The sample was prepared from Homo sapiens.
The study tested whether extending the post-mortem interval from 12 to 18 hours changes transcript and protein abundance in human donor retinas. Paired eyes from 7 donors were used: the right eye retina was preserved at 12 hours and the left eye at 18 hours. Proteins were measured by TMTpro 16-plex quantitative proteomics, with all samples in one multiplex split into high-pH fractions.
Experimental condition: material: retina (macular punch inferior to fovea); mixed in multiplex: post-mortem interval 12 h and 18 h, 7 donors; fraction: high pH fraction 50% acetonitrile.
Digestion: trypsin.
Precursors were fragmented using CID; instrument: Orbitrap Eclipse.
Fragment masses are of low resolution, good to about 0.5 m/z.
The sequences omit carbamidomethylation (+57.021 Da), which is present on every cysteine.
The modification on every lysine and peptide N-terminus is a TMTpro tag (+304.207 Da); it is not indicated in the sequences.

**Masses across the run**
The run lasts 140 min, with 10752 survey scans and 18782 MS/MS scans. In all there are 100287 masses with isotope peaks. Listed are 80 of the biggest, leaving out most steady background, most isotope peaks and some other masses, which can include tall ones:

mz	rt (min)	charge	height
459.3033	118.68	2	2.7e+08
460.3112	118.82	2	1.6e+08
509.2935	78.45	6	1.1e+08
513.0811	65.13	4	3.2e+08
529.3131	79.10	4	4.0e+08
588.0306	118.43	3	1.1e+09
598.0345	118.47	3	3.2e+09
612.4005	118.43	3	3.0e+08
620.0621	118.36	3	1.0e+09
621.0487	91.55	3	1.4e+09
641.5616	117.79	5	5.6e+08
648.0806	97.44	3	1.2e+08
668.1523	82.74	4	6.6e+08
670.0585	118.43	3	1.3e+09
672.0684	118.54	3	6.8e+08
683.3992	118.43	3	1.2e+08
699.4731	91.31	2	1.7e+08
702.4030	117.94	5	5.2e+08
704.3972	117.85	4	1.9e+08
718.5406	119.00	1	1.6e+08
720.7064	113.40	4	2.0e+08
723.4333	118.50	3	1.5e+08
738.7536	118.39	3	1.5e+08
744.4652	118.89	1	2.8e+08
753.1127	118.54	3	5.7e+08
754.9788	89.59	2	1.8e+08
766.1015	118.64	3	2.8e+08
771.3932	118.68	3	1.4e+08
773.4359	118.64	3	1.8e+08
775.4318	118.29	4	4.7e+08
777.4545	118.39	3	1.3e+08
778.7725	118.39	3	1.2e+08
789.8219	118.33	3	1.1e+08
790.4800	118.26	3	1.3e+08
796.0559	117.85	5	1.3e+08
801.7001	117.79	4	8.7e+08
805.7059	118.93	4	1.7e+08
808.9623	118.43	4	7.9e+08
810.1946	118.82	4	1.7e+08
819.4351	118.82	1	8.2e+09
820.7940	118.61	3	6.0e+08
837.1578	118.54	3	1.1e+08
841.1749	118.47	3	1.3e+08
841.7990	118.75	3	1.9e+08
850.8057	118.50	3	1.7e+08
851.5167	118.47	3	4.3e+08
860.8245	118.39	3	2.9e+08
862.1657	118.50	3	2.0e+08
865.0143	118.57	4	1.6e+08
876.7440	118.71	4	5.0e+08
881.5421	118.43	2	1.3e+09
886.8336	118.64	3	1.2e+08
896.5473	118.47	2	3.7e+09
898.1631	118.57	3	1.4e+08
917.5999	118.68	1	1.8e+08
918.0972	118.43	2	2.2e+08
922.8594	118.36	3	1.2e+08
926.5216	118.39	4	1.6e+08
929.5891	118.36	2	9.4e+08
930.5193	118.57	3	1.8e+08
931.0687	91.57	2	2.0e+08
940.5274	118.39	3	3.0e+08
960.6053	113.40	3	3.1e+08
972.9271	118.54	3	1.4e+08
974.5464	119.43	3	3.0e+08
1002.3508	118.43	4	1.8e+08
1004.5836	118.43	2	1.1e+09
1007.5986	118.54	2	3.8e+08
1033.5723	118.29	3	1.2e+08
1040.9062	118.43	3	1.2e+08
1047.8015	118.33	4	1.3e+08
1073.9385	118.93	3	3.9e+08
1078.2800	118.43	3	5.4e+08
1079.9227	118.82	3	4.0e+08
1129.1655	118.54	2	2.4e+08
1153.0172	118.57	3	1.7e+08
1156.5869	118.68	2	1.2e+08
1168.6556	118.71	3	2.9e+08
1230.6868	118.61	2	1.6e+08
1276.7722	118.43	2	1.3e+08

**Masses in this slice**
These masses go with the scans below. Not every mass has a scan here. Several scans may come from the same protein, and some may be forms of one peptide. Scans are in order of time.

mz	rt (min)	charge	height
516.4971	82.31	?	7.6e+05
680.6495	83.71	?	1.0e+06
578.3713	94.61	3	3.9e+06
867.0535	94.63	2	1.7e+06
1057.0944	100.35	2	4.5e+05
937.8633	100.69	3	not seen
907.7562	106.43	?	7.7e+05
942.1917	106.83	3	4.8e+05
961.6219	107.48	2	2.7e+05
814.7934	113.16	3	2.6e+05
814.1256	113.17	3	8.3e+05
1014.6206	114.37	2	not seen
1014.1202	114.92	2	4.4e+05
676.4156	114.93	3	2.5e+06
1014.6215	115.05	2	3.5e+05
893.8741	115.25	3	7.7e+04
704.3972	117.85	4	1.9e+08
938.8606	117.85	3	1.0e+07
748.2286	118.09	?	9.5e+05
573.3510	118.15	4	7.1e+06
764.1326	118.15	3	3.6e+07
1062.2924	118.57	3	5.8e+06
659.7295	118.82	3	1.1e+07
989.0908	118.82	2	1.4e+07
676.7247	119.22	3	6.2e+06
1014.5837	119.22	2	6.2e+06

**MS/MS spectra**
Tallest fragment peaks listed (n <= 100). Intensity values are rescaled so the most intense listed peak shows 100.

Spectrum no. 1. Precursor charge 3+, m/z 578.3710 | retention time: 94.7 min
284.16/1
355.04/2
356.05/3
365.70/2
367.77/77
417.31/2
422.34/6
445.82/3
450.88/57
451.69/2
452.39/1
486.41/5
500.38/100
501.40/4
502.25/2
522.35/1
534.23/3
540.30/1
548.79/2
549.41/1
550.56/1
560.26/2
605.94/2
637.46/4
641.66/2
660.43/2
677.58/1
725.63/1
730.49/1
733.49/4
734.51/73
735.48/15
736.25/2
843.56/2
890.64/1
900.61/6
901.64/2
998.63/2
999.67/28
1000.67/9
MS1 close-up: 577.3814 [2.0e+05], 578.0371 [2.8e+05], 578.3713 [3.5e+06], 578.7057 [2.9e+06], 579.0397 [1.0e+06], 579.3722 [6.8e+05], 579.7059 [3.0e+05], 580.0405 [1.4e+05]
Top hit: LQAILGVPWK
Estimated confidence: very strong
Other candidates: none
Assignments:
- y2 +WK, 637.46
- y3 +P, 734.51
- y3++, 367.77
- y5++ +GV, 445.82
- b5, 843.56
- b5++, 422.34
- b6 +G, 900.61
- b6++, 450.88
- b7 +V, 999.67
- b7++, 500.38
- b8++ +P, 548.79
- y3 13C, 735.48
- b6 13C, 901.64
- b7 13C, 1000.67

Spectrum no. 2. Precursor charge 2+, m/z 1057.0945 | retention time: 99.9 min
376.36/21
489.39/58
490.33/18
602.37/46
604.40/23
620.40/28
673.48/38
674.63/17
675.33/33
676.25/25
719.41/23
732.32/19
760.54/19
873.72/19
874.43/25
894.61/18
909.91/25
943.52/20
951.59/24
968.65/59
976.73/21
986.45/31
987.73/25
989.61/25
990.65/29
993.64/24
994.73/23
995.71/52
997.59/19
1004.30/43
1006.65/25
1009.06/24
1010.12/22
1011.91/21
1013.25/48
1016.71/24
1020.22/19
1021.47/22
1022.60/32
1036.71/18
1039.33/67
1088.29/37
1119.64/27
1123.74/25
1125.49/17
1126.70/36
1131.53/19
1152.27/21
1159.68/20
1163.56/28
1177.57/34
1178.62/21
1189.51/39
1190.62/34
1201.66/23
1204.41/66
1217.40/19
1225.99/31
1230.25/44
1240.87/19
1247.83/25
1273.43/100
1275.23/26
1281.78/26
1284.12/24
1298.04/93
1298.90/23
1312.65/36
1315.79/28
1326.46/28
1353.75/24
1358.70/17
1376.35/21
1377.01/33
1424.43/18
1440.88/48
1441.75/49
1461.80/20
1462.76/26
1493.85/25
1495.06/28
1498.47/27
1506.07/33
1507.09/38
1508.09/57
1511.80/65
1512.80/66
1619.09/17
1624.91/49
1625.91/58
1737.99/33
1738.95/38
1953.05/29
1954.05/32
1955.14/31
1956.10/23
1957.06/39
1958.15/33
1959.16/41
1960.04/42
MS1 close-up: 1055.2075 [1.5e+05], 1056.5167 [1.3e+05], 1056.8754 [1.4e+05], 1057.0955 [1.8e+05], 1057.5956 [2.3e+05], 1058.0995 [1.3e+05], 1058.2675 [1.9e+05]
Top hit: AIIASNIMYIVGQYPR
Estimated confidence: very strong
Other candidates: none
Assignments:
- y5, 620.40
- y6 +V, 719.41
- y8 +YI, 995.71
- y9 +M, 1126.70
- y11 +NI, 1353.75
- y12 +S, 1440.88
- y13 +A, 1511.80
- y14 +I, 1624.91
- y15 +I, 1737.99
- b1 +A, 376.36
- b2 +I, 489.39
- b4 +IA, 673.48
- b5 +S, 760.54
- b6 +N, 874.43
- b7 +I, 987.73
- b9 +MY, 1281.78
- b3 or y5-H2O, 602.37
- b11 or y13-H2O, 1493.85
- b2 13C, 490.33
- b4 13C, 674.63
- y12 13C, 1441.75
- y13 13C, 1512.80
- y14 13C, 1625.91
- y15 13C, 1738.95

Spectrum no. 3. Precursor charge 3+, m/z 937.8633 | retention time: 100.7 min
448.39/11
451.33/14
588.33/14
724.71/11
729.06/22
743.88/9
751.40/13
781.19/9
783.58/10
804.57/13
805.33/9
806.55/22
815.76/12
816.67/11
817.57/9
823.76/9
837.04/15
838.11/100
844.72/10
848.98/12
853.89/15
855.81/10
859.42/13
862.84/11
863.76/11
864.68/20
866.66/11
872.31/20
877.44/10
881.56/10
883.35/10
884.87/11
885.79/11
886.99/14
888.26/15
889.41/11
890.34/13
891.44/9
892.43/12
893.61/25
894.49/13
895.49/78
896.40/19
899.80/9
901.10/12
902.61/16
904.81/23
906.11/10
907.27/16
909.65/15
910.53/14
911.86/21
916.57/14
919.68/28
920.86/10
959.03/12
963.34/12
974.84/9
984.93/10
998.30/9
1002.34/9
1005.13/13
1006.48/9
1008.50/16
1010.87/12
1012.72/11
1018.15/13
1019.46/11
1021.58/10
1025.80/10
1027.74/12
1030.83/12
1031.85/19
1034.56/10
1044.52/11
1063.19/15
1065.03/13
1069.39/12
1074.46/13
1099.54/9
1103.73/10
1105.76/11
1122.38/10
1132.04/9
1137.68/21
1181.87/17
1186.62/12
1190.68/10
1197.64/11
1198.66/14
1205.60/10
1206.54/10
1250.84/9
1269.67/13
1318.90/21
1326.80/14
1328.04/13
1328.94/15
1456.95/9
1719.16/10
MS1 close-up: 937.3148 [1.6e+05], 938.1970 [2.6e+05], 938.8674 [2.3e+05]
Top hit: SITFLCGDAGPLAVAAVLYHK
Estimated confidence: strong
Other candidates: none
Assignments:
- y1 +K, 451.33
- y3 +YH, 751.40
- y6 +AVL, 1034.56
- y7 +A, 1105.76
- y15++, 893.61
- b5, 866.66
- b8 +CGD, 1198.66
- b9 +A, 1269.67
- b10 +G, 1326.80
- b13++ +PLA, 804.57
- b14++ +V, 853.89
- b17++ +AAV, 974.84
- b6-H2O, 1008.50
- y2 or b3-H2O, 588.33
- y18++ or b19-H2O++, 1103.73

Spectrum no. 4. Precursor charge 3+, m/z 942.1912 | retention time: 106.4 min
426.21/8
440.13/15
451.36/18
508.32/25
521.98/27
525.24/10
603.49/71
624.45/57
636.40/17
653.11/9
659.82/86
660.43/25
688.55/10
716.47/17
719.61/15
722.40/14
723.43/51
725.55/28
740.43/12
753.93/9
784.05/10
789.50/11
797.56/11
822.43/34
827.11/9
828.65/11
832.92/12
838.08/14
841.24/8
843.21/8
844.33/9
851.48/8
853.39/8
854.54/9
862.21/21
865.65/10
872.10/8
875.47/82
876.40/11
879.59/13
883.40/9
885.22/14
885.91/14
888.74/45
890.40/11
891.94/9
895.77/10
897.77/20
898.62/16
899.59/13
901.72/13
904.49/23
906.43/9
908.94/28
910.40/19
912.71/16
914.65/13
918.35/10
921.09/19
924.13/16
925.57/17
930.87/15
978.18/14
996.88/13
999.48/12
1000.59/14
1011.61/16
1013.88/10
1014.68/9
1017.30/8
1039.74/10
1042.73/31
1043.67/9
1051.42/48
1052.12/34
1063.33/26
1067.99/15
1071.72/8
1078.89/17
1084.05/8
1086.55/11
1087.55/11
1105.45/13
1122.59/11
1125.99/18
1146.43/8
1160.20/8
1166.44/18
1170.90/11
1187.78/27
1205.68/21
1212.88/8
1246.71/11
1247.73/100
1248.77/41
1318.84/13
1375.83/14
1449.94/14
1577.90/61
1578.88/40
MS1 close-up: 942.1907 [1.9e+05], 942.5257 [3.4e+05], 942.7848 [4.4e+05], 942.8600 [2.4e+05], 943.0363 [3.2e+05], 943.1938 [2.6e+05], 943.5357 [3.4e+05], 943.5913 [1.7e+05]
Top hit: GLAGIYYYLMQPSLQVSQGK
Estimated confidence: very strong
Other candidates: none
Assignments:
- y1 +K, 451.36
- y2 +G, 508.32
- y3 +Q, 636.40
- y4 +S, 723.43
- y5 +V, 822.43
- y9, 1247.73
- y9++, 624.45
- y10 +Q, 1375.83
- y11++ +M, 753.93
- y13++ +YL, 891.94
- b4, 603.49
- b5 +I, 716.47
- b6 +Y, 879.59
- b8 +YY, 1205.68
- b9 +L, 1318.84
- b10++ +M, 725.55
- b11 +Q, 1577.90
- b11++, 789.50
- b12++ +P, 838.08
- b16++, 1051.42
- b7 or b16-H2O++, 1042.73
- b19++ or b8-H2O, 1187.78
- y9 13C, 1248.77
- b11 13C, 1578.88

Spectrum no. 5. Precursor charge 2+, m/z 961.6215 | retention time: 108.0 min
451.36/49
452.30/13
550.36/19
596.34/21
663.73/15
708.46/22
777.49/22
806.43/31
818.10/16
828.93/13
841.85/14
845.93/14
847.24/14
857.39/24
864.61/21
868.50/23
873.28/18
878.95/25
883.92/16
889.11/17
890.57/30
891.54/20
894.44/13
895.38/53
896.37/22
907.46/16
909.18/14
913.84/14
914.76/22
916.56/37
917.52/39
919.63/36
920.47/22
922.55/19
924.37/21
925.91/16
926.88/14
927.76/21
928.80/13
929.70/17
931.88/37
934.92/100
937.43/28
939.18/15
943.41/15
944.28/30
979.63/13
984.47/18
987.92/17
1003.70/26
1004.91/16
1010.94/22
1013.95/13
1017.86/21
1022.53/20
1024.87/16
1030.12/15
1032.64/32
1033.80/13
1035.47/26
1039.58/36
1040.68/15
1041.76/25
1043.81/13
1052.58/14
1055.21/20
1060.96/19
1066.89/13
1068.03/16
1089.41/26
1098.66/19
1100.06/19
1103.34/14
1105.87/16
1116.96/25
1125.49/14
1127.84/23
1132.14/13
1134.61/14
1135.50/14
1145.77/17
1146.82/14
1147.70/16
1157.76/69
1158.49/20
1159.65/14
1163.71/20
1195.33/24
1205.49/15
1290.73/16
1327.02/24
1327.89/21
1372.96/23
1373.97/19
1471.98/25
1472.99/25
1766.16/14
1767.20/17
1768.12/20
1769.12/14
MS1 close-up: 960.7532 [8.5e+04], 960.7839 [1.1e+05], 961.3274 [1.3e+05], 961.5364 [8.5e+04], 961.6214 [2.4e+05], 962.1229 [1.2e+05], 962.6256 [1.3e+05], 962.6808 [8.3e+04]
Top hit: FGSPIIILNLVK
Estimated confidence: very strong
Other candidates: none
Assignments:
- y1 +K, 451.36
- y2 +V, 550.36
- y4 +NL, 777.49
- y5 +L, 890.57
- y6 +I, 1003.70
- y9 +PII, 1327.02
- b1 +F, 452.30
- b3 +GS, 596.34
- b5 +PI, 806.43
- b6 +I, 919.63
- b7 +I, 1032.64
- b8 +L, 1145.77
- b10 +NL, 1372.96
- b11 +V, 1471.98
- b8-H2O, 1127.84
- y5 13C, 891.54
- b6 13C, 920.47
- b7 13C, 1033.80
- b8 13C, 1146.82
- y9 13C, 1327.89
- b10 13C, 1373.97
- b11 13C, 1472.99

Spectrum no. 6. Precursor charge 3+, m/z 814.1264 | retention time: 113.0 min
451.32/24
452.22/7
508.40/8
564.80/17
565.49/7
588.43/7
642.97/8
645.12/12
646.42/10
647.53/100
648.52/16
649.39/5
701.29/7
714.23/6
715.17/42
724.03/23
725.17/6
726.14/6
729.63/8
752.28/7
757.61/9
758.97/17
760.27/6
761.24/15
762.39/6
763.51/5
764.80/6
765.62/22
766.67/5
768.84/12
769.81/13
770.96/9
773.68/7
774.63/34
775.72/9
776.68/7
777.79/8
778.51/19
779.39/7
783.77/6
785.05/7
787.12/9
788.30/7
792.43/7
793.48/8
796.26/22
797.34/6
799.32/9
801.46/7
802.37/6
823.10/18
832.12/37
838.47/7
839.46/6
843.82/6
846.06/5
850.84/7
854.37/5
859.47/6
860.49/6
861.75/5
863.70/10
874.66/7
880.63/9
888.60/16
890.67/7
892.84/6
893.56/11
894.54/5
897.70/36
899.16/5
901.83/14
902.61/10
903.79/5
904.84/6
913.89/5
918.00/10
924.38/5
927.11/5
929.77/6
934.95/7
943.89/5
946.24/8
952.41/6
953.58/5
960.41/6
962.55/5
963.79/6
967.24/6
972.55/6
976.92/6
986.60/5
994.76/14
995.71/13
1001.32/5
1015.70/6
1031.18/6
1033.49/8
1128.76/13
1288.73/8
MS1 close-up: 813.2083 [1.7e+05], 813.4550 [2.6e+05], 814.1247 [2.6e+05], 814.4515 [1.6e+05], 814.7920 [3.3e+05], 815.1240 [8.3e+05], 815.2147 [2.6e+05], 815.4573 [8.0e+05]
Top hit: AIVWQLLCSATDMPVK
Estimated confidence: very strong
Other candidates: none
Assignments:
- y1 +K, 451.32
- y3 +PV, 647.53
- y4 +M, 778.51
- y5 +D, 893.56
- y11++, 769.81
- y13++ +WQ, 927.11
- b3 +AIV, 588.43
- b6 +WQL, 1015.70
- b7 +L, 1128.76
- b8 +C, 1288.73
- b8++, 645.12
- b10++ +SA, 724.03
- b11++ +T, 774.63
- b12++ +D, 832.12
- b13++ +M, 897.70
- b14++ +P, 946.24
- y13-H2O++, 918.00
- b10-H2O++, 715.17
- b11-H2O++, 765.62
- b12-H2O++, 823.10
- b13-H2O++, 888.60
- y1 13C, 452.22
- y3 13C, 648.52
- y4 13C, 779.39
- y5 13C, 894.54

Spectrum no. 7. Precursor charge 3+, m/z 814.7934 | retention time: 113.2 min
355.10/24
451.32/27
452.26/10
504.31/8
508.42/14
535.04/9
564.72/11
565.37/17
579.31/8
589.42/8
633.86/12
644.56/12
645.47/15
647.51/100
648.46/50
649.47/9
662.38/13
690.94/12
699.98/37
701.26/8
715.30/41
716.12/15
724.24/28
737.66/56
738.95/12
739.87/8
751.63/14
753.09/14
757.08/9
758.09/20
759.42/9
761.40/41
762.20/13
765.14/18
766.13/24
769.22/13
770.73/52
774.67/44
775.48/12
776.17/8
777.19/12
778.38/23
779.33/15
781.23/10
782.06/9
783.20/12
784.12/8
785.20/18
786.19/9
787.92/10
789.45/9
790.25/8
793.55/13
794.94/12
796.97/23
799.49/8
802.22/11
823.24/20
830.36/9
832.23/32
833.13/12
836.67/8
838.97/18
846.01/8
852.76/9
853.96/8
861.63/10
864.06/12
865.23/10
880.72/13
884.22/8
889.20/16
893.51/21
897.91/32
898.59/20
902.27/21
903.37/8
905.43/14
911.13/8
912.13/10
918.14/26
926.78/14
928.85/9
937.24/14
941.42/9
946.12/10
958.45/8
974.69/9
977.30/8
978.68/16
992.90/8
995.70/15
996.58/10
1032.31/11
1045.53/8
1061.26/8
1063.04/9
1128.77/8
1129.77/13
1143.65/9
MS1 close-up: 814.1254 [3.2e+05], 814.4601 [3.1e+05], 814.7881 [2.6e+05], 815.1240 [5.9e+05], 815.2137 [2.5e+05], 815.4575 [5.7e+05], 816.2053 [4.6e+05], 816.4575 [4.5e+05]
Top hit: AIVWQLLCSATDMPVK picked at isotope +2
Estimated confidence: strong
Other candidates: none
Assignments:
- y1 +K, 451.32
- y3 +PV, 647.51
- y4 +M, 778.38
- y5 +D, 893.51
- b7, 1128.77
- b12++, 832.23
- b13++ +M, 897.91
- b14++ +P, 946.12
- b15++ +V, 995.70
- b11++ or b4, 774.67
- y1 13C, 452.26
- y3 13C, 648.46

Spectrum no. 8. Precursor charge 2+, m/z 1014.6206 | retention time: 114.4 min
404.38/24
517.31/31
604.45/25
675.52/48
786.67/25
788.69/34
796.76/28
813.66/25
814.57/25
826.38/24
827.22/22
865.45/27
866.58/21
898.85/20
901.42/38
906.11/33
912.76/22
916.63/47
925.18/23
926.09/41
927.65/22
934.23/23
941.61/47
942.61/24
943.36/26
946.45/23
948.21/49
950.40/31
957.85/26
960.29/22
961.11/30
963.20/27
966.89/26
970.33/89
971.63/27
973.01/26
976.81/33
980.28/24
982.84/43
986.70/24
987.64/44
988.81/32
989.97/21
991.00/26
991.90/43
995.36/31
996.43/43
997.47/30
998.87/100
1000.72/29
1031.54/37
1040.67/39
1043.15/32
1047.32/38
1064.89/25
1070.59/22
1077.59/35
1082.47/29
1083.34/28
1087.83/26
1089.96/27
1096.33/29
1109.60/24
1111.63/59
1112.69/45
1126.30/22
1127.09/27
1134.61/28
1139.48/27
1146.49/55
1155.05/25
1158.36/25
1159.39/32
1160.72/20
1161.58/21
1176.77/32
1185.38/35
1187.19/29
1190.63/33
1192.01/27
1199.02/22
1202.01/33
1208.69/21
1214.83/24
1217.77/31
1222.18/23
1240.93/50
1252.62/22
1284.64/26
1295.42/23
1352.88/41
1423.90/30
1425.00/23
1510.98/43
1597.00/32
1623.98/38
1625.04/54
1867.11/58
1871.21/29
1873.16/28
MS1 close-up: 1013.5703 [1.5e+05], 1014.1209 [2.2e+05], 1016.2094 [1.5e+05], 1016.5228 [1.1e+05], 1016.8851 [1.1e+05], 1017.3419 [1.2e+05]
Top hit: VLSALQAVQGLLVAQGR picked at isotope +1
Estimated confidence: very strong
Other candidates: none
Assignments:
- y8, 813.66
- y9 +Q, 941.61
- y10 +V, 1040.67
- y11 +A, 1111.63
- y13 +LQ, 1352.88
- y14 +A, 1423.90
- y15 +S, 1510.98
- y16 +L, 1623.98
- b1 +V, 404.38
- b2 +L, 517.31
- b3 +S, 604.45
- b4 +A, 675.52
- b5 +L, 788.69
- b6 +Q, 916.63
- b7 +A, 987.64
- b9 +VQ, 1214.83
- b13, 1597.00
- y9 13C, 942.61
- b7 13C, 988.81
- y11 13C, 1112.69
- y14 13C, 1425.00

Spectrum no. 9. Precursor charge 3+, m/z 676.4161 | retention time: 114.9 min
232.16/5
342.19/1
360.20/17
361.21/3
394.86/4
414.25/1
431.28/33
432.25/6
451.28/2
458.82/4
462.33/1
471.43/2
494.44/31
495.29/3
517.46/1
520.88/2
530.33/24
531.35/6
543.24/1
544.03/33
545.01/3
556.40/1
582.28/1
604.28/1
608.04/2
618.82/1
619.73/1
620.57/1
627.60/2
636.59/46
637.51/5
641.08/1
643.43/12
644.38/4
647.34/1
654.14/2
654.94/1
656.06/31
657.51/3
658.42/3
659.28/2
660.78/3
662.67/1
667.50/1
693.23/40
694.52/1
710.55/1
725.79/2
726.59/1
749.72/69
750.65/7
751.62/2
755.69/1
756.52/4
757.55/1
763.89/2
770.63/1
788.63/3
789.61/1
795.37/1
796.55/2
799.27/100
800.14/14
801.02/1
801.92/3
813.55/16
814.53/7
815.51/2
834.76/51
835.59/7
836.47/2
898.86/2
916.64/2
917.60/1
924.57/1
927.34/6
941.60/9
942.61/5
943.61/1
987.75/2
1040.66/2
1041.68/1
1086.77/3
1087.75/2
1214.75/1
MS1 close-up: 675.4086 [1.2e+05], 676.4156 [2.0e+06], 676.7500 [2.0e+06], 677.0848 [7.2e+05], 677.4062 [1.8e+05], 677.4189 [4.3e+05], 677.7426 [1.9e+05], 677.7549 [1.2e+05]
Top hit: VLSALQAVQGLLVAQGR
Estimated confidence: very strong
Other candidates: none
Assignments:
- y2 +GR, 232.16
- y3 +Q, 360.20
- y4 +A, 431.28
- y5 +V, 530.33
- y6 +L, 643.43
- y7 +L, 756.52
- y8 +G, 813.55
- y9 +Q, 941.60
- y9++, 471.43
- y10 +V, 1040.66
- y10++, 520.88
- b5, 788.63
- b6 +Q, 916.64
- b7++ +A, 494.44
- b8 +V, 1086.77
- b8++, 544.03
- b9++ +Q, 608.04
- b10++ +G, 636.59
- b11++ +L, 693.23
- b12++ +L, 749.72
- b13++ +V, 799.27
- b14++ +A, 834.76
- b16++ +QG, 927.34
- b4-H2O, 657.51
- y3 13C, 361.21
- y4 13C, 432.25
- y5 13C, 531.35
- y6 13C, 644.38
- y7 13C, 757.55
- b5 13C, 789.61
- y8 13C, 814.53
- b6 13C, 917.60
- y9 13C, 942.61
- y10 13C, 1041.68
- b8 13C, 1087.75

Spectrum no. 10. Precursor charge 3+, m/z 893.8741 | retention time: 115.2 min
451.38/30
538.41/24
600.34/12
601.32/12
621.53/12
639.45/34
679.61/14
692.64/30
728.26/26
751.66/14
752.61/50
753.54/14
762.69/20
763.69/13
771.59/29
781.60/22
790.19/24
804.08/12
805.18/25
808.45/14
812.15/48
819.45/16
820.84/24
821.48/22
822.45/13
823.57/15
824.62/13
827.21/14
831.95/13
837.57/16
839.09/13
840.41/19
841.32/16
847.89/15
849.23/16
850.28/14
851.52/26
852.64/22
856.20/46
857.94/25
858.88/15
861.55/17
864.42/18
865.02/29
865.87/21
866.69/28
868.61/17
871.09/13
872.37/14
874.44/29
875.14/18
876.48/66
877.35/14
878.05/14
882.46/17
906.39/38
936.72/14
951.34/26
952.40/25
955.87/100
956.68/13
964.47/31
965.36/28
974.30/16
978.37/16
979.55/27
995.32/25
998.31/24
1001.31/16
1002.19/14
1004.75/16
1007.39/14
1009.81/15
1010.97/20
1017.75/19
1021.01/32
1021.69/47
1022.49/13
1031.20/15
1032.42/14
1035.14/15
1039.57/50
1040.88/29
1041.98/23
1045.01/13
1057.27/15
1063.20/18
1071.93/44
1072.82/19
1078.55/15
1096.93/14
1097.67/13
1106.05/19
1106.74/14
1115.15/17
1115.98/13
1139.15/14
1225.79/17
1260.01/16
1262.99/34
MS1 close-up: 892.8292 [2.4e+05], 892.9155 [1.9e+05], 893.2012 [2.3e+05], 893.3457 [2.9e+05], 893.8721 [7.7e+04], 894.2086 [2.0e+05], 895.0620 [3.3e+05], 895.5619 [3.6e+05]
Top hit: ASLDKFLASVSTVLTSK
Estimated confidence: very strong
Other candidates: none
Assignments:
- y1 +K, 451.38
- y2 +S, 538.41
- y3 +T, 639.45
- y4 +L, 752.61
- y5 +V, 851.52
- y7 +ST, 1039.57
- y9 +SV, 1225.79
- y13++, 995.32
- b7++, 692.64
- b8++ +A, 728.26
- b9++ +S, 771.59
- b13++, 964.47
- b14++ +L, 1021.01
- b15++ +T, 1071.93
- b16++ +S, 1115.15
- b10-H2O++, 812.15
- y4 13C, 753.54

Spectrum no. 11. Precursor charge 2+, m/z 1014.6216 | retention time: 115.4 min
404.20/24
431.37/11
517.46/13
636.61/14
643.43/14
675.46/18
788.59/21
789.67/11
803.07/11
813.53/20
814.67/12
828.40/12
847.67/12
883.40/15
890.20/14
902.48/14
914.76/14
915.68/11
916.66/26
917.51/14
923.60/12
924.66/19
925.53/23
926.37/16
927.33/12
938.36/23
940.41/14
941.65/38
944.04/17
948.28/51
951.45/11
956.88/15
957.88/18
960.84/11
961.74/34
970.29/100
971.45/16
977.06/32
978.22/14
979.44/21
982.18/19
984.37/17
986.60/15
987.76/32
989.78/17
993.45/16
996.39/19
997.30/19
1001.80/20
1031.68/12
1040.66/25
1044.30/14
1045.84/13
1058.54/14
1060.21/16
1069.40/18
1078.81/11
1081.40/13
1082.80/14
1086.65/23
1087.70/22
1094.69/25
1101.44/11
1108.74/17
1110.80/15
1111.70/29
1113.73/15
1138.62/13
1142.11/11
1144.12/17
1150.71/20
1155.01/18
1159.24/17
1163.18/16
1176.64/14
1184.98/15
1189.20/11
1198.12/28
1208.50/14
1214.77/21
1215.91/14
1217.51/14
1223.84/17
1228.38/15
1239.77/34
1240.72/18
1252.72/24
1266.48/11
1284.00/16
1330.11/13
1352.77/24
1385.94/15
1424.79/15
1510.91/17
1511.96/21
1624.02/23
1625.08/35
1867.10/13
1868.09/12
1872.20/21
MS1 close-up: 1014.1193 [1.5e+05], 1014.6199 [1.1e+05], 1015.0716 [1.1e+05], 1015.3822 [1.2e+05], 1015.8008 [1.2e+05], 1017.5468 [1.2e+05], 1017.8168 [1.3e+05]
Top hit: VLSALQAVQGLLVAQGR picked at isotope +1
Estimated confidence: very strong
Other candidates: none
Assignments:
- y4, 431.37
- y6 +LV, 643.43
- y8 +GL, 813.53
- y9 +Q, 941.65
- y10 +V, 1040.66
- y11 +A, 1111.70
- y12 +Q, 1239.77
- y13 +L, 1352.77
- y15 +SA, 1510.91
- y16 +L, 1624.02
- b1 +V, 404.20
- b2 +L, 517.46
- b4 +SA, 675.46
- b5 +L, 788.59
- b6 +Q, 916.66
- b7 +A, 987.76
- b8 +V, 1086.65
- b9 +Q, 1214.77
- y11-NH3, 1094.69
- b5 13C, 789.67
- y8 13C, 814.67
- b6 13C, 917.51
- b9 13C, 1215.91
- y12 13C, 1240.72

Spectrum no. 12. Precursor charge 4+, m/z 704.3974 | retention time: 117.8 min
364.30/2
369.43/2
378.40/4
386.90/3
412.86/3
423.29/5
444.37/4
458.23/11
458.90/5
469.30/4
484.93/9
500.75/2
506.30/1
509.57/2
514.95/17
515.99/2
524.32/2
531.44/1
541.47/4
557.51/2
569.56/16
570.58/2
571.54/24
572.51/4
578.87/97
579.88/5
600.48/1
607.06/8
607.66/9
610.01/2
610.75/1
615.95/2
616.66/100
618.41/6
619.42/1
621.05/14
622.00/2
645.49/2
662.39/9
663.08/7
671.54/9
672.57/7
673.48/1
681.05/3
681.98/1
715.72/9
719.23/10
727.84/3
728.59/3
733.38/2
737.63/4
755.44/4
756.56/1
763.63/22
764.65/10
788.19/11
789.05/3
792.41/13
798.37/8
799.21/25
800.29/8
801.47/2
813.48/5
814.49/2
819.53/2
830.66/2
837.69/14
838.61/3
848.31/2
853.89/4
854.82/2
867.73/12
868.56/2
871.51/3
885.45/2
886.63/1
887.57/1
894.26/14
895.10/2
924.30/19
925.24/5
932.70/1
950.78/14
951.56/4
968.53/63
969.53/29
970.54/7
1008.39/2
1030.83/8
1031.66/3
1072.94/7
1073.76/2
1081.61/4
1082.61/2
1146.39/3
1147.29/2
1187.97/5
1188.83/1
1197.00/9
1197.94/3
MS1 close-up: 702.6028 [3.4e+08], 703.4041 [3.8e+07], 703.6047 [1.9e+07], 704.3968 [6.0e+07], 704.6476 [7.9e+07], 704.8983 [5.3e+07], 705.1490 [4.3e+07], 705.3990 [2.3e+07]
Top hit: LLSHCLLVTLAAHLPAEFTPAVH
Estimated confidence: very strong
Other candidates: none
Assignments:
- y4, 423.29
- y8, 871.51
- y9 +P, 968.53
- y9++, 484.93
- y10 +L, 1081.61
- y11++ +H, 610.01
- y12++ +A, 645.49
- y13++ +A, 681.05
- y15++ +TL, 788.19
- y16++ +V, 837.69
- y17++ +L, 894.26
- y18++ +L, 950.78
- y19++ +C, 1030.83
- b3 +LLS, 618.41
- b4 +H, 755.44
- b5++ +C, 458.23
- b6++ +L, 514.95
- b7++ +L, 571.54
- b8++ +V, 621.05
- b11++ +TLA, 763.63
- b12++ +A, 799.21
- b13++ +H, 867.73
- b13+++, 578.87
- b14++ +L, 924.30
- b14+++, 616.66
- b17+++ +PAE, 715.72
- b18++ +F, 1146.39
- b19++ +T, 1197.00
- y6 or b9++, 671.54
- b3 13C, 619.42
- b4 13C, 756.56
- y9 13C, 969.53
- y10 13C, 1082.61

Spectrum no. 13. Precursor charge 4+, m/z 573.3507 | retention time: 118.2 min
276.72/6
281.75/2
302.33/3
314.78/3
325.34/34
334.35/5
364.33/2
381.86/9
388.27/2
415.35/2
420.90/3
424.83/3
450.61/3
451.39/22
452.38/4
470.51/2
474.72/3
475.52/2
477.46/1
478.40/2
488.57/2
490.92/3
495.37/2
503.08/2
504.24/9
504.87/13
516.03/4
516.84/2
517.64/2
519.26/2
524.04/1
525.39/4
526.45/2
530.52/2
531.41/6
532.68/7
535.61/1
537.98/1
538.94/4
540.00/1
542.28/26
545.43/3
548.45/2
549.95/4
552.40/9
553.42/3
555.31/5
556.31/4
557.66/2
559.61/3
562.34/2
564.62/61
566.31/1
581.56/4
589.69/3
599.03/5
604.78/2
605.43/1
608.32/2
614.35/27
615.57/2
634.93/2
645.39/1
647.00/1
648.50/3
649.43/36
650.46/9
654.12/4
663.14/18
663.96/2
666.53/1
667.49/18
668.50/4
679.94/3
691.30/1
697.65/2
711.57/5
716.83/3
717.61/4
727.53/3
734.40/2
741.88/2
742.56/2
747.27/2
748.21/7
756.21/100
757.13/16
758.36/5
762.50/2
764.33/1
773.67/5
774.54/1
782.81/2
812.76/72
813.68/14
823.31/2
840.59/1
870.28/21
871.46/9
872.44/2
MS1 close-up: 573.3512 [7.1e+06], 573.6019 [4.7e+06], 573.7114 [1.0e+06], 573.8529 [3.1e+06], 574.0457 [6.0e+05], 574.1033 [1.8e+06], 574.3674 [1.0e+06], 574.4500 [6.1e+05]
Top hit: LLPVLVHTFWIDTK
Estimated confidence: very strong
Other candidates: none
Assignments:
- y1 +K, 451.39
- y2 +T, 552.40
- y3 +D, 667.49
- b2 +LL, 531.41
- b4 +PV, 727.53
- b9++, 663.14
- b10++ +W, 756.21
- b11++ +I, 812.76
- b12++ +D, 870.28
- y3-H2O, 649.43
- y1 13C, 452.38
- y2 13C, 553.42
- y3-H2O 13C, 650.46
- y3 13C, 668.50

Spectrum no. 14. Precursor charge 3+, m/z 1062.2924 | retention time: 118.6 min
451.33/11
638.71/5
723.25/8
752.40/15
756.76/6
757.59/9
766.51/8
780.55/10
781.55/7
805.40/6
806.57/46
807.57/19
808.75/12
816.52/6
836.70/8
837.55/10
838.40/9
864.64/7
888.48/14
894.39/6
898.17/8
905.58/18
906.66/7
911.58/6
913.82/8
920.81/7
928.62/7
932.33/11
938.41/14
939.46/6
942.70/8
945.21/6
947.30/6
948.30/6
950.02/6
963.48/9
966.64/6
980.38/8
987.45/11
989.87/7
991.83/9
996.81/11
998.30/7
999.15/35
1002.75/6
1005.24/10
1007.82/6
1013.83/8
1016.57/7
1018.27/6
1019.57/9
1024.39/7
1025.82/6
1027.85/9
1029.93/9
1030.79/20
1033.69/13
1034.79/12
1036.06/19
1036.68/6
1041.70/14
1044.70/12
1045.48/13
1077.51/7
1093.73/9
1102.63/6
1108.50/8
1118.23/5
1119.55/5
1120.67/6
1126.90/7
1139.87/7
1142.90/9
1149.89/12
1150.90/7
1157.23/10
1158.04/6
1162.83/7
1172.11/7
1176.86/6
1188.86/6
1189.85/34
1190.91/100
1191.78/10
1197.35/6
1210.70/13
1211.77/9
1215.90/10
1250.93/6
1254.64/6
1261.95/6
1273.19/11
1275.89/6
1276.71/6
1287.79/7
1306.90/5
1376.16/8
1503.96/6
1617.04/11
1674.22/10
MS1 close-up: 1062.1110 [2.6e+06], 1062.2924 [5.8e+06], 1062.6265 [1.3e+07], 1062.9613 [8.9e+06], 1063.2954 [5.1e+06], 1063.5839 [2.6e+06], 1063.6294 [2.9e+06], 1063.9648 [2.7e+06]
Top hit: GTFGIPLWVQVLGPLIGVQVPEEK
Estimated confidence: strong
Other candidates: none
Assignments:
- y1 +K, 451.33
- y4 +PEE, 806.57
- y5 +V, 905.58
- y6 +Q, 1033.69
- y8 +GV, 1189.85
- y16++, 1005.24
- b5, 780.55
- b8 +PLW, 1176.86
- b9 +V, 1275.89
- b17-H2O++, 1018.27
- y4 13C, 807.57
- y5 13C, 906.66
- b9 13C, 1276.71

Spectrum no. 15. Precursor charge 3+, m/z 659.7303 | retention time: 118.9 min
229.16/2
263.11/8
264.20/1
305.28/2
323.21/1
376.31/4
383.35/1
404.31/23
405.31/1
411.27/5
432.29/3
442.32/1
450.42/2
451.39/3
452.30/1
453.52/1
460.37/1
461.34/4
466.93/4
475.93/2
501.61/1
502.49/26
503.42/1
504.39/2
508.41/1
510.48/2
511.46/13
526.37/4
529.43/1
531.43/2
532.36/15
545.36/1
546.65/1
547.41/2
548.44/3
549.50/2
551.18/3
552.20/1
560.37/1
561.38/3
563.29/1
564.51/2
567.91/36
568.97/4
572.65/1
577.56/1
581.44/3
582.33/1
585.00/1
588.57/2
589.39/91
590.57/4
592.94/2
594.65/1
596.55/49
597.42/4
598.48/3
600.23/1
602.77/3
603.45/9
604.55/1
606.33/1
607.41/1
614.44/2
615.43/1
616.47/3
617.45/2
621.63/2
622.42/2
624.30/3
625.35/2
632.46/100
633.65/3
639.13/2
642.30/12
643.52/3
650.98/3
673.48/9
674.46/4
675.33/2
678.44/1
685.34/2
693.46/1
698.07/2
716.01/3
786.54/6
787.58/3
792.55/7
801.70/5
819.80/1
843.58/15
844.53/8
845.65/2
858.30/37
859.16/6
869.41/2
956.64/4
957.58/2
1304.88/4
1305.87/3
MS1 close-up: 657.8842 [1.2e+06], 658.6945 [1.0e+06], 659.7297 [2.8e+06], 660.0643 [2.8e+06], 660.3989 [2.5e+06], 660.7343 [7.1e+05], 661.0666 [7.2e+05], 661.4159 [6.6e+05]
Top hit: AFAVVASALGIPSLLPF
Estimated confidence: strong
Other candidates: none
Assignments:
- y2 +PF, 263.11
- y6, 673.48
- y7 +I, 786.54
- y8 +G, 843.58
- y9 +L, 956.64
- b8++, 511.46
- b9++ +L, 567.91
- b10++ +G, 596.55
- b11 +I, 1304.88
- b15++, 858.30
- b8-H2O++, 502.49
- y6 13C, 674.46
- y7 13C, 787.58
- y8 13C, 844.53
- y9 13C, 957.58
- b11 13C, 1305.87

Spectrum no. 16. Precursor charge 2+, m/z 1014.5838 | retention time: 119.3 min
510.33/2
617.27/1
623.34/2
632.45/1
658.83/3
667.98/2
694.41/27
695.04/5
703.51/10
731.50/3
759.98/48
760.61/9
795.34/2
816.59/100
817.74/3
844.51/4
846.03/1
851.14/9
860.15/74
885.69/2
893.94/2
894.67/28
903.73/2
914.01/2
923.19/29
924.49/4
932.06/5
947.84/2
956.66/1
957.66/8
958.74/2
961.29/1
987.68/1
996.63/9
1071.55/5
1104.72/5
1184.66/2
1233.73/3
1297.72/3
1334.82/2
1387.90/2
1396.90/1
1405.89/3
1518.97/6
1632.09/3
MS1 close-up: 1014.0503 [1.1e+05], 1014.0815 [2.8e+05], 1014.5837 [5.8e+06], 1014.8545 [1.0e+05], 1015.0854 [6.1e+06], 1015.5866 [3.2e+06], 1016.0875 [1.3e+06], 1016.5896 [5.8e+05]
Top hit: DLVVLLFETALLSSGF
Estimated confidence: very strong
Other candidates: none
Assignments:
- y5, 510.33
- y6 +L, 623.34
- y7 +A, 694.41
- y8 +T, 795.34
- y9 +E, 924.49
- y10 +F, 1071.55
- y11 +L, 1184.66
- y12 +L, 1297.72
- b3 +DLV, 632.45
- b4 +V, 731.50
- b5 +L, 844.51
- b6 +L, 957.66
- b7 +F, 1104.72
- b8 +E, 1233.73
- b9 +T, 1334.82
- b10 +A, 1405.89
- b11 +L, 1518.97
- b12 +L, 1632.09
- a4, 703.51
- a5, 816.59
- b6 13C, 958.74

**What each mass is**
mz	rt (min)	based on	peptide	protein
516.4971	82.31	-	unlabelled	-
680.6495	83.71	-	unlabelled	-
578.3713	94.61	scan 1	LQAILGVPWK	AGT
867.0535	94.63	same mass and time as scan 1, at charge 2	LQAILGVPWK	AGT
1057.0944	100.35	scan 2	AIIASNIMYIVGQYPR	XPO1
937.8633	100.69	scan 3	SITFLCGDAGPLAVAAVLYHK	LANCL1
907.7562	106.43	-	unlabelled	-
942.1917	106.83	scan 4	GLAGIYYYLMQPSLQVSQGK	LANCL1
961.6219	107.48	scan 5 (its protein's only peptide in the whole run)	FGSPIIILNLVK	FIG4 (rests on one peptide)
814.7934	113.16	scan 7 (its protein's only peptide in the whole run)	AIVWQLLCSATDMPVK picked at isotope +2	EVI5L (rests on one peptide)
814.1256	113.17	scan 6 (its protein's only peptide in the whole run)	AIVWQLLCSATDMPVK	EVI5L (rests on one peptide)
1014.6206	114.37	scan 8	VLSALQAVQGLLVAQGR picked at isotope +1	AGT
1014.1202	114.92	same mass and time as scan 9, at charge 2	VLSALQAVQGLLVAQGR	AGT
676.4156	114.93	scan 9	VLSALQAVQGLLVAQGR	AGT
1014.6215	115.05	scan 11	VLSALQAVQGLLVAQGR picked at isotope +1	AGT
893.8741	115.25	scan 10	ASLDKFLASVSTVLTSK	HBA1 (or a close relative)
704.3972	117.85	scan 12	LLSHCLLVTLAAHLPAEFTPAVH	HBA1 (or a close relative)
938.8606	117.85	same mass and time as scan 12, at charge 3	LLSHCLLVTLAAHLPAEFTPAVH	HBA1 (or a close relative)
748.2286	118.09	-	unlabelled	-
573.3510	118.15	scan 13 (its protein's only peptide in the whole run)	LLPVLVHTFWIDTK	MTX1 (rests on one peptide)
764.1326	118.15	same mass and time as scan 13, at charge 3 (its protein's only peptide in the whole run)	LLPVLVHTFWIDTK	MTX1 (rests on one peptide)
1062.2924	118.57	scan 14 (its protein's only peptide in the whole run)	GTFGIPLWVQVLGPLIGVQVPEEK	GSTT2B (rests on one peptide)
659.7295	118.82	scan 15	AFAVVASALGIPSLLPF	SF3B1
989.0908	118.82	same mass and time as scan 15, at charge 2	AFAVVASALGIPSLLPF	SF3B1
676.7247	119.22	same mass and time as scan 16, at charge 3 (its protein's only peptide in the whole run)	DLVVLLFETALLSSGF	HSP90AB1 (or a close relative) (rests on one peptide)
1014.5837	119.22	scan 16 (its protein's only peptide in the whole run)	DLVVLLFETALLSSGF	HSP90AB1 (or a close relative) (rests on one peptide)

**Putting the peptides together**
- Scans 1, 8, 9 and 11: 2 peptides of Angiotensinogen (AGT, P01019). These scans cover residues 149-158 and 171-187 of its 476 residues.
- Scans 3 and 4: 2 peptides of Glutathione S-transferase LANCL1 (LANCL1, O43813). These scans cover residues 103-123 and 220-239 of its 399 residues.
- Scans 10 and 12: 2 peptides of Hemoglobin subunit alpha (HBA1, P69905). These scans cover residues 101-140 of its 142 residues.